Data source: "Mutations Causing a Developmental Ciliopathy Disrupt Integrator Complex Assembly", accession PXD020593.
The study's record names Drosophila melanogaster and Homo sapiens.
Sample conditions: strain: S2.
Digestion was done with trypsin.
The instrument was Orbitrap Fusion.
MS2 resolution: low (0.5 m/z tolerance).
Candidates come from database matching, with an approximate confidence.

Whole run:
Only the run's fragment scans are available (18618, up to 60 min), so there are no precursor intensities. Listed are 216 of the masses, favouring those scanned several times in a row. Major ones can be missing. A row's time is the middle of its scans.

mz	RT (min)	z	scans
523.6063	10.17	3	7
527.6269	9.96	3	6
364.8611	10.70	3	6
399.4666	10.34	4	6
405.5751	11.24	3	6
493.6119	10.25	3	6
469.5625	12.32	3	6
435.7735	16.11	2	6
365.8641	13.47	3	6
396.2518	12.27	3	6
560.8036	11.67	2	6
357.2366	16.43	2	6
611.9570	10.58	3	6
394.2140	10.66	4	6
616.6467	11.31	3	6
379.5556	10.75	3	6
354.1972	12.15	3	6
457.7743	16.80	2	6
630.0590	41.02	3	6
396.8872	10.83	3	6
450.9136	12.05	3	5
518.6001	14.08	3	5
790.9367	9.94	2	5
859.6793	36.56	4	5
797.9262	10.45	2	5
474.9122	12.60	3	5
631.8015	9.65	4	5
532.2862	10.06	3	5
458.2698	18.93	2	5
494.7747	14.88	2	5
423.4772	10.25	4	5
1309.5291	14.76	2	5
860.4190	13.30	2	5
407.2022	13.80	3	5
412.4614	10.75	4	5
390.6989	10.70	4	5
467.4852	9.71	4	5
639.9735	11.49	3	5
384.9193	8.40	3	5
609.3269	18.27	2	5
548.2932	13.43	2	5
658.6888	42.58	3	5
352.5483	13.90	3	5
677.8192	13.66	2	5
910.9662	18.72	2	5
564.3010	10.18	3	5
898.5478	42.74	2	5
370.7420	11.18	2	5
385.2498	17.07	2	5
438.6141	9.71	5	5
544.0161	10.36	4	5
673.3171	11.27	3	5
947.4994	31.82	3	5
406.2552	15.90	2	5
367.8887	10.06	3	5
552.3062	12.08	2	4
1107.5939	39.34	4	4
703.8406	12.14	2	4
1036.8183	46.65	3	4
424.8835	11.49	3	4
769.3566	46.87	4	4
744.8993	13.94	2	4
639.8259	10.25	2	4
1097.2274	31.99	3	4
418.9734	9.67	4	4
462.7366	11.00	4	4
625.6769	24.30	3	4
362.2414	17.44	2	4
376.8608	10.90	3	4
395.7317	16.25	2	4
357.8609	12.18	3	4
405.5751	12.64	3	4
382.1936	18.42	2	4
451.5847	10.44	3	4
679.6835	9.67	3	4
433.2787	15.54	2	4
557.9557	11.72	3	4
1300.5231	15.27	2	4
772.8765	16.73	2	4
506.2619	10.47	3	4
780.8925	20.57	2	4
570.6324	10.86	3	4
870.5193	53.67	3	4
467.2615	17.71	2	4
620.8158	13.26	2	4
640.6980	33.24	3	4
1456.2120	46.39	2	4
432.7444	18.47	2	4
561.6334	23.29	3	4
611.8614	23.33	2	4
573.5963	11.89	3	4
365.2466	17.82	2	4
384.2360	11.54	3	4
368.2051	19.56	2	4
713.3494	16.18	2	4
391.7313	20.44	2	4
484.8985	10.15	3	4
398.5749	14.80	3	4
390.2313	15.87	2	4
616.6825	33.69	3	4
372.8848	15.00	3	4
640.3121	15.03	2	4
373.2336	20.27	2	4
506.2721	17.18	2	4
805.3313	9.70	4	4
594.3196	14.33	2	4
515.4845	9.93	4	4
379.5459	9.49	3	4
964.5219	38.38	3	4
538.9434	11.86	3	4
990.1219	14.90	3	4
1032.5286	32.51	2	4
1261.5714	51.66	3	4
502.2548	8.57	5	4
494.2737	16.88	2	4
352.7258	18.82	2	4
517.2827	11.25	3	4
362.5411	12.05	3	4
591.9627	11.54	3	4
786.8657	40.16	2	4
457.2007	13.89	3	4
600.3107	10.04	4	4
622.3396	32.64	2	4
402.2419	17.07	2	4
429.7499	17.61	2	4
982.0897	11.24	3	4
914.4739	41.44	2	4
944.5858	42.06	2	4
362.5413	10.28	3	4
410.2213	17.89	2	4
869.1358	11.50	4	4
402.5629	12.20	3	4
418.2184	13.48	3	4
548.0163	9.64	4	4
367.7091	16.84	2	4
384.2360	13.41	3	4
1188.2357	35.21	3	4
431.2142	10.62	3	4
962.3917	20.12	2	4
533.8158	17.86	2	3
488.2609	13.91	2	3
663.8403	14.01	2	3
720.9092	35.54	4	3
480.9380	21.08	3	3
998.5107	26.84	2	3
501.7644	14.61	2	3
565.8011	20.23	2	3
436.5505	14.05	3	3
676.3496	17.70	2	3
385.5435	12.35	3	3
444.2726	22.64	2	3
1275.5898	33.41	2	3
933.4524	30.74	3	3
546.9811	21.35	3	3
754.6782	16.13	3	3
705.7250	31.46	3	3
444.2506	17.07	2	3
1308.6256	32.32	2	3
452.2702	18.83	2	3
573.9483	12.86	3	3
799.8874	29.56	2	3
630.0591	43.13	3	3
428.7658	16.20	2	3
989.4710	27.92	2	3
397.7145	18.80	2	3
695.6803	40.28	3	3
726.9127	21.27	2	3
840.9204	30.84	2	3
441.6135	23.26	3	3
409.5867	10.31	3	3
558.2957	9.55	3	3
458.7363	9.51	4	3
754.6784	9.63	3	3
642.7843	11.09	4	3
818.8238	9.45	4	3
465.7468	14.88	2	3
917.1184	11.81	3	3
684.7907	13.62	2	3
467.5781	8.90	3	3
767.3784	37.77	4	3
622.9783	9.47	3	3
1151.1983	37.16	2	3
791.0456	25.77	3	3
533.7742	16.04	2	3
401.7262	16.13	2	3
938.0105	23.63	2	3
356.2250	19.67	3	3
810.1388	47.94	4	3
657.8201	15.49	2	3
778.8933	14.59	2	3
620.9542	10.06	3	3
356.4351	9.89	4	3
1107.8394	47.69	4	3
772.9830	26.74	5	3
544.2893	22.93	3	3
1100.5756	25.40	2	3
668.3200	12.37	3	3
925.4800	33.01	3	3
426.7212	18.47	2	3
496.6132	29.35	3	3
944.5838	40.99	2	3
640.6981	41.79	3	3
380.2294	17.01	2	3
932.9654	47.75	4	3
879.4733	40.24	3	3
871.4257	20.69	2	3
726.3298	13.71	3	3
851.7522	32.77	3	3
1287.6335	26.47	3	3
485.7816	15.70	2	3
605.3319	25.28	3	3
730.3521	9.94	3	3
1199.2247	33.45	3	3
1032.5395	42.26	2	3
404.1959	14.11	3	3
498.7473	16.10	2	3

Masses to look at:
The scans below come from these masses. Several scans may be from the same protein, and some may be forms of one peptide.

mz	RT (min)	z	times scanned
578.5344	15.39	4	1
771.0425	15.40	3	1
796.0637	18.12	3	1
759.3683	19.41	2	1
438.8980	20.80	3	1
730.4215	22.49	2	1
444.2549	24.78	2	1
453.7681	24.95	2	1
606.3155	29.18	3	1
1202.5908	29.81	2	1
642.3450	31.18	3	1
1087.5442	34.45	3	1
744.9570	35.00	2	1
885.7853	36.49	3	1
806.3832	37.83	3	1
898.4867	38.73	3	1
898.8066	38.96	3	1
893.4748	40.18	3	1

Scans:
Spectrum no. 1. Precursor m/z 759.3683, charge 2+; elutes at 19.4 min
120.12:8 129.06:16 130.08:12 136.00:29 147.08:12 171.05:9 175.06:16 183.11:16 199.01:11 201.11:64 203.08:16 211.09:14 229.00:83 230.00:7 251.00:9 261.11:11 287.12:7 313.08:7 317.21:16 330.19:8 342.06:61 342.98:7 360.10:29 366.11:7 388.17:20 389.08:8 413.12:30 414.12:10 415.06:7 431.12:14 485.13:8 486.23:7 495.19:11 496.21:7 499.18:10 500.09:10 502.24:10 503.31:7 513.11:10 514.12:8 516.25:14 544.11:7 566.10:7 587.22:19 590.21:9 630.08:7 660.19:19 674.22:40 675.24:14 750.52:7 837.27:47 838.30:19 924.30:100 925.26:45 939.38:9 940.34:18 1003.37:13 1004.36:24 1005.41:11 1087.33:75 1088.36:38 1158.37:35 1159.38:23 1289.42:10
Putative peptide: EVMAYSYSAQAGIK (99%)
Source protein: Replication factor C subunit 1 (Gnf1, P35600)
Labelled peaks: [(147.08, "y1+"), (317.21, "y3+"), (388.17, "y4+"), (516.25, "y5+"), (587.22, "y6+"), (674.22, "y7+"), (837.27, "y8+"), (924.30, "y9+"), (1087.33, "y10+"), (544.11, "y10++"), (1158.37, "y11+"), (1289.42, "y12+"), (229.00, "b2+"), (360.10, "b3+"), (431.12, "b4+"), (129.06, "y1-H2O+"), (499.18, "y5-NH3+"), (211.09, "b2-H2O+"), (342.06, "b3-H2O+"), (413.12, "b4-H2O+"), (201.11, "a2+"), (566.10, "a5+"), (136.00, "Y immonium"), (414.12, "b4-H2O+ 13C"), (675.24, "y7+ 13C"), (838.30, "y8+ 13C"), (925.26, "y9+ 13C"), (1088.36, "y10+ 13C"), (1159.38, "y11+ 13C")]

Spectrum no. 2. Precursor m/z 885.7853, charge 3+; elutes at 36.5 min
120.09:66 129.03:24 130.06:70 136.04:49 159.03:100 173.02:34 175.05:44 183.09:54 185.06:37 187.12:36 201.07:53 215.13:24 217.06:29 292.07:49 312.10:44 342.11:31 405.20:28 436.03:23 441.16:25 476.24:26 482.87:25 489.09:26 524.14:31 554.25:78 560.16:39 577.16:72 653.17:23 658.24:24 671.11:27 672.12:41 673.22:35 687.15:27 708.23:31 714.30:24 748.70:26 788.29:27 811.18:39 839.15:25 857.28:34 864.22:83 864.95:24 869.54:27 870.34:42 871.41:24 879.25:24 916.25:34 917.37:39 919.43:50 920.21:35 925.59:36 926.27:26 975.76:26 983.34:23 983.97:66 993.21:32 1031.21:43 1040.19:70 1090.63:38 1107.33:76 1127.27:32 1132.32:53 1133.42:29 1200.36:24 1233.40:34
Putative peptide: EAESC(+57.02)IDLLVIVLDTNPSQHFVR (90%)
Source protein: General transcription factor IIH subunit 3 (Tfb4, Q8SZ89)
Labelled peaks: [(175.05, "y1+"), (870.34, "y7+"), (869.54, "y15++"), (926.27, "y16++"), (983.97, "y17++"), (1040.19, "y18++"), (201.07, "b2+"), (577.16, "b5+"), (312.10, "b3-H2O+"), (173.02, "a2+"), (672.12, "b12++ or b6-H2O+"), (120.09, "F immonium"), (871.41, "y7+ 13C")]

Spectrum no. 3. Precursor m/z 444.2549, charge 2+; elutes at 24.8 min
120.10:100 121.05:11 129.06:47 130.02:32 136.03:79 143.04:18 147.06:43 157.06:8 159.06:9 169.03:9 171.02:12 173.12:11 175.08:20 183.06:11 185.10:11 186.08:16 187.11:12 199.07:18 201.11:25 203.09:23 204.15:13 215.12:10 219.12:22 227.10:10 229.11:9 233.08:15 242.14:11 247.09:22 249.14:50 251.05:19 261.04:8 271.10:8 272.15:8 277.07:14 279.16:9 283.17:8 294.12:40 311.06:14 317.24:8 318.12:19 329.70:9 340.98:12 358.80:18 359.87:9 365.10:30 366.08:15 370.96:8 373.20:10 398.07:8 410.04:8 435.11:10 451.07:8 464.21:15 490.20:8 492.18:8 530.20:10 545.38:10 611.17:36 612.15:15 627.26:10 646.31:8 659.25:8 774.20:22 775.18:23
Putative peptide: LYFVAFK (80%); or IFYFLGK (15%)
Another sequence also explains some of the peaks.
Source protein: Cell division cycle 14, isoform A (Cdc14, Q9VLW7), if the peptide is right
Labelled peaks for the leading candidate: [(147.06, "y1+"), (294.12, "y2+"), (365.10, "y3+"), (464.21, "y4+"), (611.17, "y5+"), (774.20, "y6+"), (277.07, "b2+"), (129.06, "y1-H2O+"), (249.14, "a2+"), (435.11, "precursor-H2O++"), (120.10, "F immonium"), (136.03, "Y immonium"), (612.15, "y5+ 13C")]

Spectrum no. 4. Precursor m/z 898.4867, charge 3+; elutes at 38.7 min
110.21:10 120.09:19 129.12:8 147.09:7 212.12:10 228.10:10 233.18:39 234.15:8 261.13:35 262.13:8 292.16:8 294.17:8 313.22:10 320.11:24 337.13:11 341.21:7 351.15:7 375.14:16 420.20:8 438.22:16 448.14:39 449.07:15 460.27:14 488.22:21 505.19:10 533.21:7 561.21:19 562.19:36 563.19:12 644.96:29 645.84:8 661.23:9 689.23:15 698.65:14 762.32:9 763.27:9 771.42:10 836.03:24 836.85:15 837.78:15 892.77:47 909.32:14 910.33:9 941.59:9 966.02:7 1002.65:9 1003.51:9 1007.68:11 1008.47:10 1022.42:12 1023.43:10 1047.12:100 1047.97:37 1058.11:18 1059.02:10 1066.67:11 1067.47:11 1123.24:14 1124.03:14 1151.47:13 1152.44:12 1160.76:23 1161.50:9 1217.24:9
Putative peptide: IFIGGLPNYLNDDQVKELLLSFGK (90%)
Source protein: Splicing factor U2AF 50 kDa subunit (U2af50, Q24562)
Labelled peaks: [(147.09, "y1+"), (351.15, "y3+"), (438.22, "y4+"), (689.23, "y12++"), (941.59, "y16++"), (1047.12, "y18++"), (1160.76, "y21++"), (1217.24, "y22++"), (261.13, "b2+"), (488.22, "b5+"), (129.12, "y1-H2O+"), (420.20, "y4-H2O+"), (533.21, "y5-H2O+"), (1123.24, "y20-H2O++"), (233.18, "a2+"), (698.65, "y18+++ or b7+"), (892.77, "precursor-H2O+++"), (120.09, "F immonium")]

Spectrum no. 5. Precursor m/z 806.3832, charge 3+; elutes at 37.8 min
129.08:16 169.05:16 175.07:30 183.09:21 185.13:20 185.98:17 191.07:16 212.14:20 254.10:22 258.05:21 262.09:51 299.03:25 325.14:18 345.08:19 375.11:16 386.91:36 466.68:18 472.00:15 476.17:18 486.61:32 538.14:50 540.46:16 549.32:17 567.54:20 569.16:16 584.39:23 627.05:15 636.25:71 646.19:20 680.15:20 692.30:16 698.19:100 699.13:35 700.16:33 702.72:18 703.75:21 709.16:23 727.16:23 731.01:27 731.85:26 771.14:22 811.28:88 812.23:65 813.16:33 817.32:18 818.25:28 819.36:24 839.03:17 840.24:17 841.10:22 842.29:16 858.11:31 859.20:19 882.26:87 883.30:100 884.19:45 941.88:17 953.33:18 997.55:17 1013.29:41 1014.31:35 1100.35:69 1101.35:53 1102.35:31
Putative peptide: LSAPC(+57.02)ESLLAGSMSMALC(+57.02)YISR (90%)
Source protein: General transcription factor IIH subunit 3 (Tfb4, Q8SZ89)
Labelled peaks: [(175.07, "y1+"), (262.09, "y2+"), (375.11, "y3+"), (538.14, "y4+"), (698.19, "y5+"), (811.28, "y6+"), (882.26, "y7+"), (1013.29, "y8+"), (1100.35, "y9+"), (858.11, "b8+"), (702.72, "b14++"), (680.15, "y5-H2O+"), (254.10, "b3-H2O+"), (727.16, "b7-H2O+"), (953.33, "b9-H2O+"), (699.13, "y5+ 13C"), (859.20, "b8+ 13C"), (1101.35, "y9+ 13C")]

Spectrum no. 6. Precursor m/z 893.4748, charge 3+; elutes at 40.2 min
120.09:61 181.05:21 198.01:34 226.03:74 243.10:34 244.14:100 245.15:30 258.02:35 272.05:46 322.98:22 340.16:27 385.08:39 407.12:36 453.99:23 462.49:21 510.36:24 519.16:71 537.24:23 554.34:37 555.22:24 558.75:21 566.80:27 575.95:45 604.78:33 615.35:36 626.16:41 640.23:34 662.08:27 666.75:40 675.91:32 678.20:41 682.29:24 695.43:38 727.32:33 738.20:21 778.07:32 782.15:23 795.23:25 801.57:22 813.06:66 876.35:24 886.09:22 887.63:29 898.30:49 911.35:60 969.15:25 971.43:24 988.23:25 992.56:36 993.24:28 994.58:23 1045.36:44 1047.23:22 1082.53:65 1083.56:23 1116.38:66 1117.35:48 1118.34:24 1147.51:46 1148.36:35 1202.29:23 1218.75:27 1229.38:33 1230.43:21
Putative peptide: QNPQNLTQILEAVIAFGNAHLMQK (90%)
Source protein: General transcription factor IIH subunit 3 (Tfb4, Q8SZ89)
Labelled peaks: [(519.16, "y4+"), (727.32, "y6+"), (898.30, "y8+"), (1045.36, "y9+"), (1116.38, "y10+"), (558.75, "y10++"), (1229.38, "y11+"), (615.35, "y11++"), (992.56, "y18++"), (662.08, "y18+++"), (1218.75, "y22++"), (243.10, "b2+"), (340.16, "b3+"), (675.91, "b12++"), (782.15, "b14++"), (322.98, "b3-NH3+"), (678.20, "b6-NH3+"), (666.75, "b12-H2O++"), (887.63, "precursor-H2O+++"), (120.09, "F immonium"), (1117.35, "y10+ 13C"), (1230.43, "y11+ 13C")]

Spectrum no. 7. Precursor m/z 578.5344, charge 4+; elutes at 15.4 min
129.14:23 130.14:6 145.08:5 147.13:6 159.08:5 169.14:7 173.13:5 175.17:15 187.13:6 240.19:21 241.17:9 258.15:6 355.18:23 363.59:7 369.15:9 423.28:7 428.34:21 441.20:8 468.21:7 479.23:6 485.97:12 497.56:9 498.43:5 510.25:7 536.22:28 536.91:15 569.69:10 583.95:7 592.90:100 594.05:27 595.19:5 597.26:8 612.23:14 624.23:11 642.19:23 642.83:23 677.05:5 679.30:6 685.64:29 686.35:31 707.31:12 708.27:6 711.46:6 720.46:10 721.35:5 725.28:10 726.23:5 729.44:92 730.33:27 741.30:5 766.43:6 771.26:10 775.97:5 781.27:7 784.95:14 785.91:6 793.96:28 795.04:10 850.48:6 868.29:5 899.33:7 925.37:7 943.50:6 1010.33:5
Putative peptide: EKPAADLESSVLTDEERHER (99%)
Source protein: Replication factor C subunit 1 (Gnf1, P35600)
Labelled peaks: [(175.17, "y1+"), (441.20, "y3+"), (597.26, "y4+"), (485.97, "y7++"), (536.22, "y8++"), (592.90, "y9++"), (642.19, "y10++"), (729.44, "y12++"), (850.48, "y14++"), (943.50, "y16++"), (258.15, "b2+"), (355.18, "b3+"), (612.23, "b6+"), (725.28, "b7+"), (423.28, "y3-H2O+"), (479.23, "b5-H2O+"), (240.19, "b2-H2O+ or b5-H2O++"), (685.64, "y18+++ or y11++")]

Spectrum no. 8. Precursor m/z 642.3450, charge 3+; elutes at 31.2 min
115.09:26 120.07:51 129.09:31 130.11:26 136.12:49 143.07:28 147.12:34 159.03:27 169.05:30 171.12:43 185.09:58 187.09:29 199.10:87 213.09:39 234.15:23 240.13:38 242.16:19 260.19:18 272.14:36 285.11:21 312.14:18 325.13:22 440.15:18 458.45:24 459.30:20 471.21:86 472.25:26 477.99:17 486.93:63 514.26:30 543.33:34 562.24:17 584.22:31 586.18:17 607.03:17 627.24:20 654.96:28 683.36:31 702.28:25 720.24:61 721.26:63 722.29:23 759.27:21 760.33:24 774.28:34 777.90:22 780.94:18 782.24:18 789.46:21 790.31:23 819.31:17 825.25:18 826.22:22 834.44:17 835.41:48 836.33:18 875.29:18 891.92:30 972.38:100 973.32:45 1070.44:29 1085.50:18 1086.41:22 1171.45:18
Putative peptide: AAIDVFHMEEVVLPGAVK (99%)
Source protein: Mediator of RNA polymerase II transcription subunit 12 (kto, Q9VW47)
Labelled peaks: [(147.12, "y1+"), (159.03, "y3++"), (471.21, "y5+"), (584.22, "y6+"), (683.36, "y7+"), (782.24, "y8+"), (1171.45, "y11+"), (586.18, "y11++"), (654.96, "y12++"), (777.90, "y14++"), (835.41, "y15++"), (891.92, "y16++"), (143.07, "b2+"), (129.09, "y1-H2O+"), (115.09, "a2+"), (120.07, "F immonium"), (472.25, "y5+ 13C")]

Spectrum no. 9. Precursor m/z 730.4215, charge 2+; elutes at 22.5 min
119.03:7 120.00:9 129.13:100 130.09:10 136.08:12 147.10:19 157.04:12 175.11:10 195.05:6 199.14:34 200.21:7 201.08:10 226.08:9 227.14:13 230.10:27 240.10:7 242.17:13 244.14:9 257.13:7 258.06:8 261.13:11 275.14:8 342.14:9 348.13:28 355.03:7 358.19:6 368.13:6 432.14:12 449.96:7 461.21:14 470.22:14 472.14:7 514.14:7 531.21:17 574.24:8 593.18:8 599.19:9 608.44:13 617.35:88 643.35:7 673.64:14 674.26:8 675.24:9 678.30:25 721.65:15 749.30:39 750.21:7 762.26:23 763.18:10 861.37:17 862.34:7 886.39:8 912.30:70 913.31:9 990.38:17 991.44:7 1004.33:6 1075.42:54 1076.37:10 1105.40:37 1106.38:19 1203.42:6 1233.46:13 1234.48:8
Putative peptide: LLKDEVSTLLSNK (99%)
Source protein: Replication factor C subunit 1 (Gnf1, P35600)
Labelled peaks: [(147.10, "y1+"), (261.13, "y2+"), (348.13, "y3+"), (461.21, "y4+"), (574.24, "y5+"), (675.24, "y6+"), (762.26, "y7+"), (861.37, "y8+"), (990.38, "y9+"), (1105.40, "y10+"), (1233.46, "y11+"), (617.35, "y11++"), (227.14, "b2+"), (355.03, "b3+"), (470.22, "b4+"), (599.19, "b5+"), (886.39, "b8+"), (129.13, "y1-H2O+"), (608.44, "y11-H2O++"), (199.14, "a2+"), (721.65, "precursor-H2O++"), (763.18, "y7+ 13C"), (862.34, "y8+ 13C"), (991.44, "y9+ 13C"), (1106.38, "y10+ 13C"), (1234.48, "y11+ 13C")]

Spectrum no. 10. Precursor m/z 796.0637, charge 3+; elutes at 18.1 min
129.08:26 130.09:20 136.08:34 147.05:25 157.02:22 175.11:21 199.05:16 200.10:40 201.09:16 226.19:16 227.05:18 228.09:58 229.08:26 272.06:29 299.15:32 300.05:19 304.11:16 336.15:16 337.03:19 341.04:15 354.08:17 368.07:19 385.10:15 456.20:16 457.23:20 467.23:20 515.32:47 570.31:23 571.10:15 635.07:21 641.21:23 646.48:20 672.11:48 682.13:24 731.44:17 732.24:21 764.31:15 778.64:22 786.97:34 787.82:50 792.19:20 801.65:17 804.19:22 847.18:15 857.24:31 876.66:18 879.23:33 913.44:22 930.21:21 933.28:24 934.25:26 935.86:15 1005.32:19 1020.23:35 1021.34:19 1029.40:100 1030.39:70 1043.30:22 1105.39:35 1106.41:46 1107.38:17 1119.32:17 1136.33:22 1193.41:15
Putative peptide: EREQGTQTIDAQPQYANALPR (99%)
Source protein: MSL1 (A8B8F9)
Labelled peaks: [(175.11, "y1+"), (272.06, "y2+"), (385.10, "y3+"), (456.20, "y4+"), (570.31, "y5+"), (641.21, "y6+"), (804.19, "y7+"), (1029.40, "y9+"), (515.32, "y9++"), (672.11, "y12++"), (930.21, "b8+"), (1043.30, "b9+"), (792.19, "b14++"), (1106.41, "b20++"), (157.02, "y1-H2O+"), (368.07, "y3-NH3+"), (913.44, "y17-H2O++ or b8-NH3+"), (136.08, "Y immonium"), (1030.39, "y9+ 13C")]

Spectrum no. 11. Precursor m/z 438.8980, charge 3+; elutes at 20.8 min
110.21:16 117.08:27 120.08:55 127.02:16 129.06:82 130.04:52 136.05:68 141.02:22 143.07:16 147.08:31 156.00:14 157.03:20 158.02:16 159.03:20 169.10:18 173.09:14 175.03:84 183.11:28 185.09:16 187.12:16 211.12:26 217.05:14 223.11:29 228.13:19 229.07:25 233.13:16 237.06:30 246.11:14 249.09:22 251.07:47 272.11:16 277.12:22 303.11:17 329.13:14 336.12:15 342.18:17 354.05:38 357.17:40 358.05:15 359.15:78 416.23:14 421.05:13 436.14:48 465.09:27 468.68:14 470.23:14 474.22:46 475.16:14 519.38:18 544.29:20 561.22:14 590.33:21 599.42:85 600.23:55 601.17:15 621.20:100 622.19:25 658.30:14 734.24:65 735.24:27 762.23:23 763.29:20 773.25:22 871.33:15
Putative peptide: VQTDHLFDLAR (99%)
Source protein: DNA methyltransferase 1-associated protein 1 (DMAP1, Q7K3D8)
Labelled peaks: [(175.03, "y1+"), (246.11, "y2+"), (359.15, "y3+"), (474.22, "y4+"), (621.20, "y5+"), (734.24, "y6+"), (871.33, "y7+"), (436.14, "y7++"), (544.29, "y9++"), (329.13, "b3+"), (421.05, "b7++"), (157.03, "y1-H2O+"), (229.07, "y2-NH3+"), (342.18, "y3-NH3+"), (228.13, "b2+ or y2-H2O+"), (120.08, "F immonium"), (475.16, "y4+ 13C"), (622.19, "y5+ 13C"), (735.24, "y6+ 13C")]

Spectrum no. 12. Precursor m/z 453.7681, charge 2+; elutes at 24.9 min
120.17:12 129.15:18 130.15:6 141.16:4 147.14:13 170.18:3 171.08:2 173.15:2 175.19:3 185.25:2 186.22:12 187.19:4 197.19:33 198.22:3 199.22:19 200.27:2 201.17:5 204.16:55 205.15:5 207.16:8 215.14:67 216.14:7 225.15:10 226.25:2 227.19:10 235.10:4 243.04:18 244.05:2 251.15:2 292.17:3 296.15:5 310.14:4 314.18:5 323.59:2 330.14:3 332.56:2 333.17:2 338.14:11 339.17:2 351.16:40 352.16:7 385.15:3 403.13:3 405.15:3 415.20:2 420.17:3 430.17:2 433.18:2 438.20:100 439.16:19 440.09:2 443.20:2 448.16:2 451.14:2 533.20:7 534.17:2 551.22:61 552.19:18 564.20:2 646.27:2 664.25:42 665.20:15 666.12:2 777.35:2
Against scan 4, the neutral mass is about 1786.92 Da lighter. Shared peaks include scan 4's y1+, y3+ and y4+.
Putative peptide: ELLLSFGK (99%)
Source protein: Splicing factor U2AF 50 kDa subunit (U2af50, Q24562)
Labelled peaks: [(147.14, "y1+"), (204.16, "y2+"), (351.16, "y3+"), (438.20, "y4+"), (551.22, "y5+"), (664.25, "y6+"), (777.35, "y7+"), (243.04, "b2+"), (129.15, "y1-H2O+"), (186.22, "y2-H2O+"), (420.17, "y4-H2O+"), (533.20, "y5-H2O+"), (225.15, "b2-H2O+"), (338.14, "b3-H2O+"), (451.14, "b4-H2O+"), (215.14, "a2+"), (120.17, "F immonium"), (352.16, "y3+ 13C"), (439.16, "y4+ 13C"), (552.19, "y5+ 13C"), (665.20, "y6+ 13C")]

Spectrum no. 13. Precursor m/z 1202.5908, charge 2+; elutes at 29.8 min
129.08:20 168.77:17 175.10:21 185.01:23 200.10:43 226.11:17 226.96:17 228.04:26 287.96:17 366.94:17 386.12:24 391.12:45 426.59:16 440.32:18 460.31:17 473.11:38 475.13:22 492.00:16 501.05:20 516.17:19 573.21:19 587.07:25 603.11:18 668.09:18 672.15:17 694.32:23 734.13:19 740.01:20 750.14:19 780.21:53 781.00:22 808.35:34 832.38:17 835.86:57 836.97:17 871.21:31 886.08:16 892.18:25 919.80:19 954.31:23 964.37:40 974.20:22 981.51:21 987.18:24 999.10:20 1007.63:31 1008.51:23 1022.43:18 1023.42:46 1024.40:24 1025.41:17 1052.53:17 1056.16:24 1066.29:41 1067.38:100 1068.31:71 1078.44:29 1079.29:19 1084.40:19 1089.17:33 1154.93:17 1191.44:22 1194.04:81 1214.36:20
Putative peptide: NLYTLEHNDIINALC(+57.02)FSPNR (99%)
Source protein: Small ribosomal subunit protein RACK1 (Rack1, O18640)
Labelled peaks: [(175.10, "y1+"), (386.12, "y3+"), (473.11, "y4+"), (780.21, "y6+"), (964.37, "y8+"), (1078.44, "y9+"), (1191.44, "y10+"), (835.86, "y14++"), (1007.63, "y17++"), (1089.17, "y18++"), (228.04, "b2+"), (391.12, "b3+"), (871.21, "b7+"), (475.13, "b4-NH3+"), (200.10, "a2+"), (1194.04, "precursor-H2O++"), (1079.29, "y9+ 13C")]

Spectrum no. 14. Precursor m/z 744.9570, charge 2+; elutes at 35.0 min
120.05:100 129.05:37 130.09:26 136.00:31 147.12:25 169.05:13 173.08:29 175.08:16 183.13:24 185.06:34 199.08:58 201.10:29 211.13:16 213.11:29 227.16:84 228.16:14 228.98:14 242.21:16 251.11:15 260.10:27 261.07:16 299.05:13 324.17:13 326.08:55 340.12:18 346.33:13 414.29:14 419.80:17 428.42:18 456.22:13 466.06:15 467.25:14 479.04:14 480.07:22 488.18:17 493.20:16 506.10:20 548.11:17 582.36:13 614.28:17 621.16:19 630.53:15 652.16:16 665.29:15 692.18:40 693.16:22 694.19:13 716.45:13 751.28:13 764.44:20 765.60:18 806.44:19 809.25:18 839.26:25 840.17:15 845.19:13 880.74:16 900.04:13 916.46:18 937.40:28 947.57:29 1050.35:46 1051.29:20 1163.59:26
Putative peptide: LLVLLQDLTYGIK (99%)
Source protein: RE07060p (Q4QQC1)
Labelled peaks: [(147.12, "y1+"), (260.10, "y2+"), (480.07, "y4+"), (809.25, "y7+"), (937.40, "y8+"), (1050.35, "y9+"), (1163.59, "y10+"), (582.36, "y10++"), (227.16, "b2+"), (326.08, "b3+"), (129.05, "y1-H2O+"), (299.05, "y3-H2O+"), (199.08, "a2+"), (136.00, "Y immonium"), (1051.29, "y9+ 13C")]

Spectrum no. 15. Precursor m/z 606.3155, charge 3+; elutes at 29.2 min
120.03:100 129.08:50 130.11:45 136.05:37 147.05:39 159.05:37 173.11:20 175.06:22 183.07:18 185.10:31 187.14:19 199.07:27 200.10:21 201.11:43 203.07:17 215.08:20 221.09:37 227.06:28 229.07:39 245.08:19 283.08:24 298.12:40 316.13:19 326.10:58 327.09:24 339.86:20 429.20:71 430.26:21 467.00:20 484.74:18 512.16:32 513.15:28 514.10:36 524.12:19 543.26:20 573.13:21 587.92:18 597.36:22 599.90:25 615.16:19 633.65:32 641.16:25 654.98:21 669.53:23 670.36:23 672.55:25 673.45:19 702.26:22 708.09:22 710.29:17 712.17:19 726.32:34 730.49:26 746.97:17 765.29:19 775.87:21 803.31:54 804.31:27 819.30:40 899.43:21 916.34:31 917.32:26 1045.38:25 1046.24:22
Putative peptide: EDLDSLVELTSWPGKK (99%)
Source protein: Replication factor C subunit 1 (Gnf1, P35600)
Labelled peaks: [(147.05, "y1+"), (429.20, "y4+"), (215.08, "y4++"), (615.16, "y5+"), (702.26, "y6+"), (803.31, "y7+"), (916.34, "y8+"), (1045.38, "y9+"), (573.13, "y10++"), (730.49, "y13++"), (245.08, "b2+"), (129.08, "y1-H2O+"), (597.36, "y5-H2O+"), (227.06, "b2-H2O+"), (159.05, "W immonium"), (430.26, "y4+ 13C"), (804.31, "y7+ 13C")]

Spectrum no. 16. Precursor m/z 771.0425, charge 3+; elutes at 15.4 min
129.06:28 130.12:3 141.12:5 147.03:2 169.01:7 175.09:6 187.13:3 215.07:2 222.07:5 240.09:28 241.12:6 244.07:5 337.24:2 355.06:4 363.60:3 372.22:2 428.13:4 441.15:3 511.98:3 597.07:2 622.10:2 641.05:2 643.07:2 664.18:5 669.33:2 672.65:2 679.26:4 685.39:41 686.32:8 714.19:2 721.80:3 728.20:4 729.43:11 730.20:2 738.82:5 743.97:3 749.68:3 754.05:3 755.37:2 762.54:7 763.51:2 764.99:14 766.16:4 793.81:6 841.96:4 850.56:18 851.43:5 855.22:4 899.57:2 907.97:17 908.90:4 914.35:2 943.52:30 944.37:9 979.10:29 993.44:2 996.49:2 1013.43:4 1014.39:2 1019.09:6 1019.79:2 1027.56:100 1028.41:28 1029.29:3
Same neutral mass as scan 7, in a different charge state and at about the same time. Shared peaks include scan 7's b3+, y1+, y3+, y14++ and y16++.
Putative peptide: EKPAADLESSVLTDEERHER (99%)
Source protein: Replication factor C subunit 1 (Gnf1, P35600)
Labelled peaks: [(175.09, "y1+"), (441.15, "y3+"), (850.56, "y14++"), (907.97, "y15++"), (943.52, "y16++"), (979.10, "y17++"), (1027.56, "y18++"), (685.39, "y18+++"), (355.06, "b3+"), (240.09, "b2-H2O+"), (337.24, "b3-H2O+"), (764.99, "precursor-H2O+++")]

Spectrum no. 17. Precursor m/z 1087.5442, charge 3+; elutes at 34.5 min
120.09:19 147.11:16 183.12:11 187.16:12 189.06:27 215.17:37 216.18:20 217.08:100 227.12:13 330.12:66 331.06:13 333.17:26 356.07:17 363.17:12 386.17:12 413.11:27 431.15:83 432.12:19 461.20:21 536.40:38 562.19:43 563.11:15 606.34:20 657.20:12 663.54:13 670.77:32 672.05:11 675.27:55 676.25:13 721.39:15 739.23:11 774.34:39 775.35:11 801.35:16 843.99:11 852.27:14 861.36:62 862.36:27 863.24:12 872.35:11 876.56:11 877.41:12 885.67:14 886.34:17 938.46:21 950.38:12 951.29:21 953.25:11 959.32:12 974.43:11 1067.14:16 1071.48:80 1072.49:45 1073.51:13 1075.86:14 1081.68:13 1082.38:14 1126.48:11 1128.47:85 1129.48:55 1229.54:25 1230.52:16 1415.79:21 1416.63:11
Putative peptide: SELTPEELARQEEEEFNTGPLSVLTQSVK (99%)
Source protein: Probable small nuclear ribonucleoprotein Sm D2 (SmD2, Q9VI10)
Labelled peaks: [(147.11, "y1+"), (333.17, "y3+"), (461.20, "y4+"), (562.19, "y5+"), (675.27, "y6+"), (774.34, "y7+"), (861.36, "y8+"), (974.43, "y9+"), (1071.48, "y10+"), (536.40, "y10++"), (1128.47, "y11+"), (1229.54, "y12+"), (1415.79, "y25++"), (217.08, "b2+"), (330.12, "b3+"), (431.15, "b4+"), (657.20, "b6+"), (1126.48, "b10+"), (886.34, "b15++"), (959.32, "b16++"), (1067.14, "b18++"), (801.35, "y15-H2O++"), (413.11, "b4-H2O+"), (950.38, "b16-H2O++"), (189.06, "a2+"), (1081.68, "precursor-H2O+++"), (120.09, "F immonium"), (432.12, "b4+ 13C"), (563.11, "y5+ 13C"), (676.25, "y6+ 13C"), (775.35, "y7+ 13C"), (862.36, "y8+ 13C"), (1072.49, "y10+ 13C"), (1129.48, "y11+ 13C"), (1230.52, "y12+ 13C")]

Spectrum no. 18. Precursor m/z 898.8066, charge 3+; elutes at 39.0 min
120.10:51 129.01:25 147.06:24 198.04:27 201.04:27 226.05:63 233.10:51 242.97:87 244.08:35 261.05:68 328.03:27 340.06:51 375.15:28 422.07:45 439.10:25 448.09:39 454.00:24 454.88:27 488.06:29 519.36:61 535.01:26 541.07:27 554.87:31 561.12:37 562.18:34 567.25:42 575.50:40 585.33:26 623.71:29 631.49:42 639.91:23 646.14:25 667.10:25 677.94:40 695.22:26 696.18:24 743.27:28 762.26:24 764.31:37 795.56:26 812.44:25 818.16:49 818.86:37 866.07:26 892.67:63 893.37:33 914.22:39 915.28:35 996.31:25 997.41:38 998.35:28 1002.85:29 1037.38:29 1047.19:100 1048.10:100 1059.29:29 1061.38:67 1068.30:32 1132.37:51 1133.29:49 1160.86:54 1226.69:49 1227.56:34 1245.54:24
Relative to scan 6, this peptide measures about 16.00 Da heavier. Recurring here: scan 6's b2+ and b3+. Shifted by that mass: scan 6's y6+ to 743.27, y8+ to 914.22, y9+ to 1061.38, y10+ to 1132.37, y11+ to 1245.54.
Putative peptide: QNPQNLTQILEAVIAFGNAHLM(+15.99)QK (95%)
Source protein: General transcription factor IIH subunit 3 (Tfb4, Q8SZ89)
Labelled peaks: [(147.06, "y1+"), (422.07, "y3+"), (743.27, "y6+"), (914.22, "y8+"), (1061.38, "y9+"), (1132.37, "y10+"), (1245.54, "y11+"), (623.71, "y11++"), (1226.69, "y22++"), (818.16, "y22+++"), (242.97, "b2+"), (340.06, "b3+"), (695.22, "b6+"), (1037.38, "b9+"), (129.01, "y1-H2O+"), (1002.85, "b19-H2O++"), (892.67, "precursor-H2O+++"), (120.10, "F immonium")]

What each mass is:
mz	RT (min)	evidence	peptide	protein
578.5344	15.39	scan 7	EKPAADLESSVLTDEERHER	Gnf1
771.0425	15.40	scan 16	EKPAADLESSVLTDEERHER	Gnf1
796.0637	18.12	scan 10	EREQGTQTIDAQPQYANALPR	MSL1 (A8B8F9)
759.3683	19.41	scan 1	EVMAYSYSAQAGIK	Gnf1
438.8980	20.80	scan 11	VQTDHLFDLAR	DMAP1
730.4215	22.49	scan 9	LLKDEVSTLLSNK	Gnf1
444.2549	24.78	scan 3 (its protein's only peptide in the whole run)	LYFVAFK (uncertain)	Cdc14, if the peptide is right (rests on one peptide)
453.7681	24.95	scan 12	ELLLSFGK	U2af50
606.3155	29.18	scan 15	EDLDSLVELTSWPGKK	Gnf1
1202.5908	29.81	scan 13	NLYTLEHNDIINALC(+57.02)FSPNR	Rack1
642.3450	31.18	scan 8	AAIDVFHMEEVVLPGAVK	kto
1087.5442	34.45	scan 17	SELTPEELARQEEEEFNTGPLSVLTQSVK	SmD2
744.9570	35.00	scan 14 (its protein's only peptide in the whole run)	LLVLLQDLTYGIK	RE07060p (Q4QQC1) (rests on one peptide)
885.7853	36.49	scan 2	EAESC(+57.02)IDLLVIVLDTNPSQHFVR	Tfb4
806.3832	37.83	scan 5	LSAPC(+57.02)ESLLAGSMSMALC(+57.02)YISR	Tfb4
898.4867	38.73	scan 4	IFIGGLPNYLNDDQVKELLLSFGK	U2af50
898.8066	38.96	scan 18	QNPQNLTQILEAVIAFGNAHLM(+15.99)QK	Tfb4
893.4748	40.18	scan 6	QNPQNLTQILEAVIAFGNAHLMQK	Tfb4

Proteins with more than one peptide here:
- Scans 1, 7, 9, 15 and 16: 4 peptides of Replication factor C subunit 1 (Gnf1, P35600). These scans cover residues 185-204, 521-533, 860-875 and 896-909 of its 986 residues.
- Scans 2, 5, 6 and 18: 3 peptides of General transcription factor IIH subunit 3 (Tfb4, Q8SZ89). These scans cover residues 10-56 and 115-136 of its 299 residues.
- Scans 4 and 12: 2 peptides of Splicing factor U2AF 50 kDa subunit (U2af50, Q24562). These scans cover residues 209-232 of its 416 residues.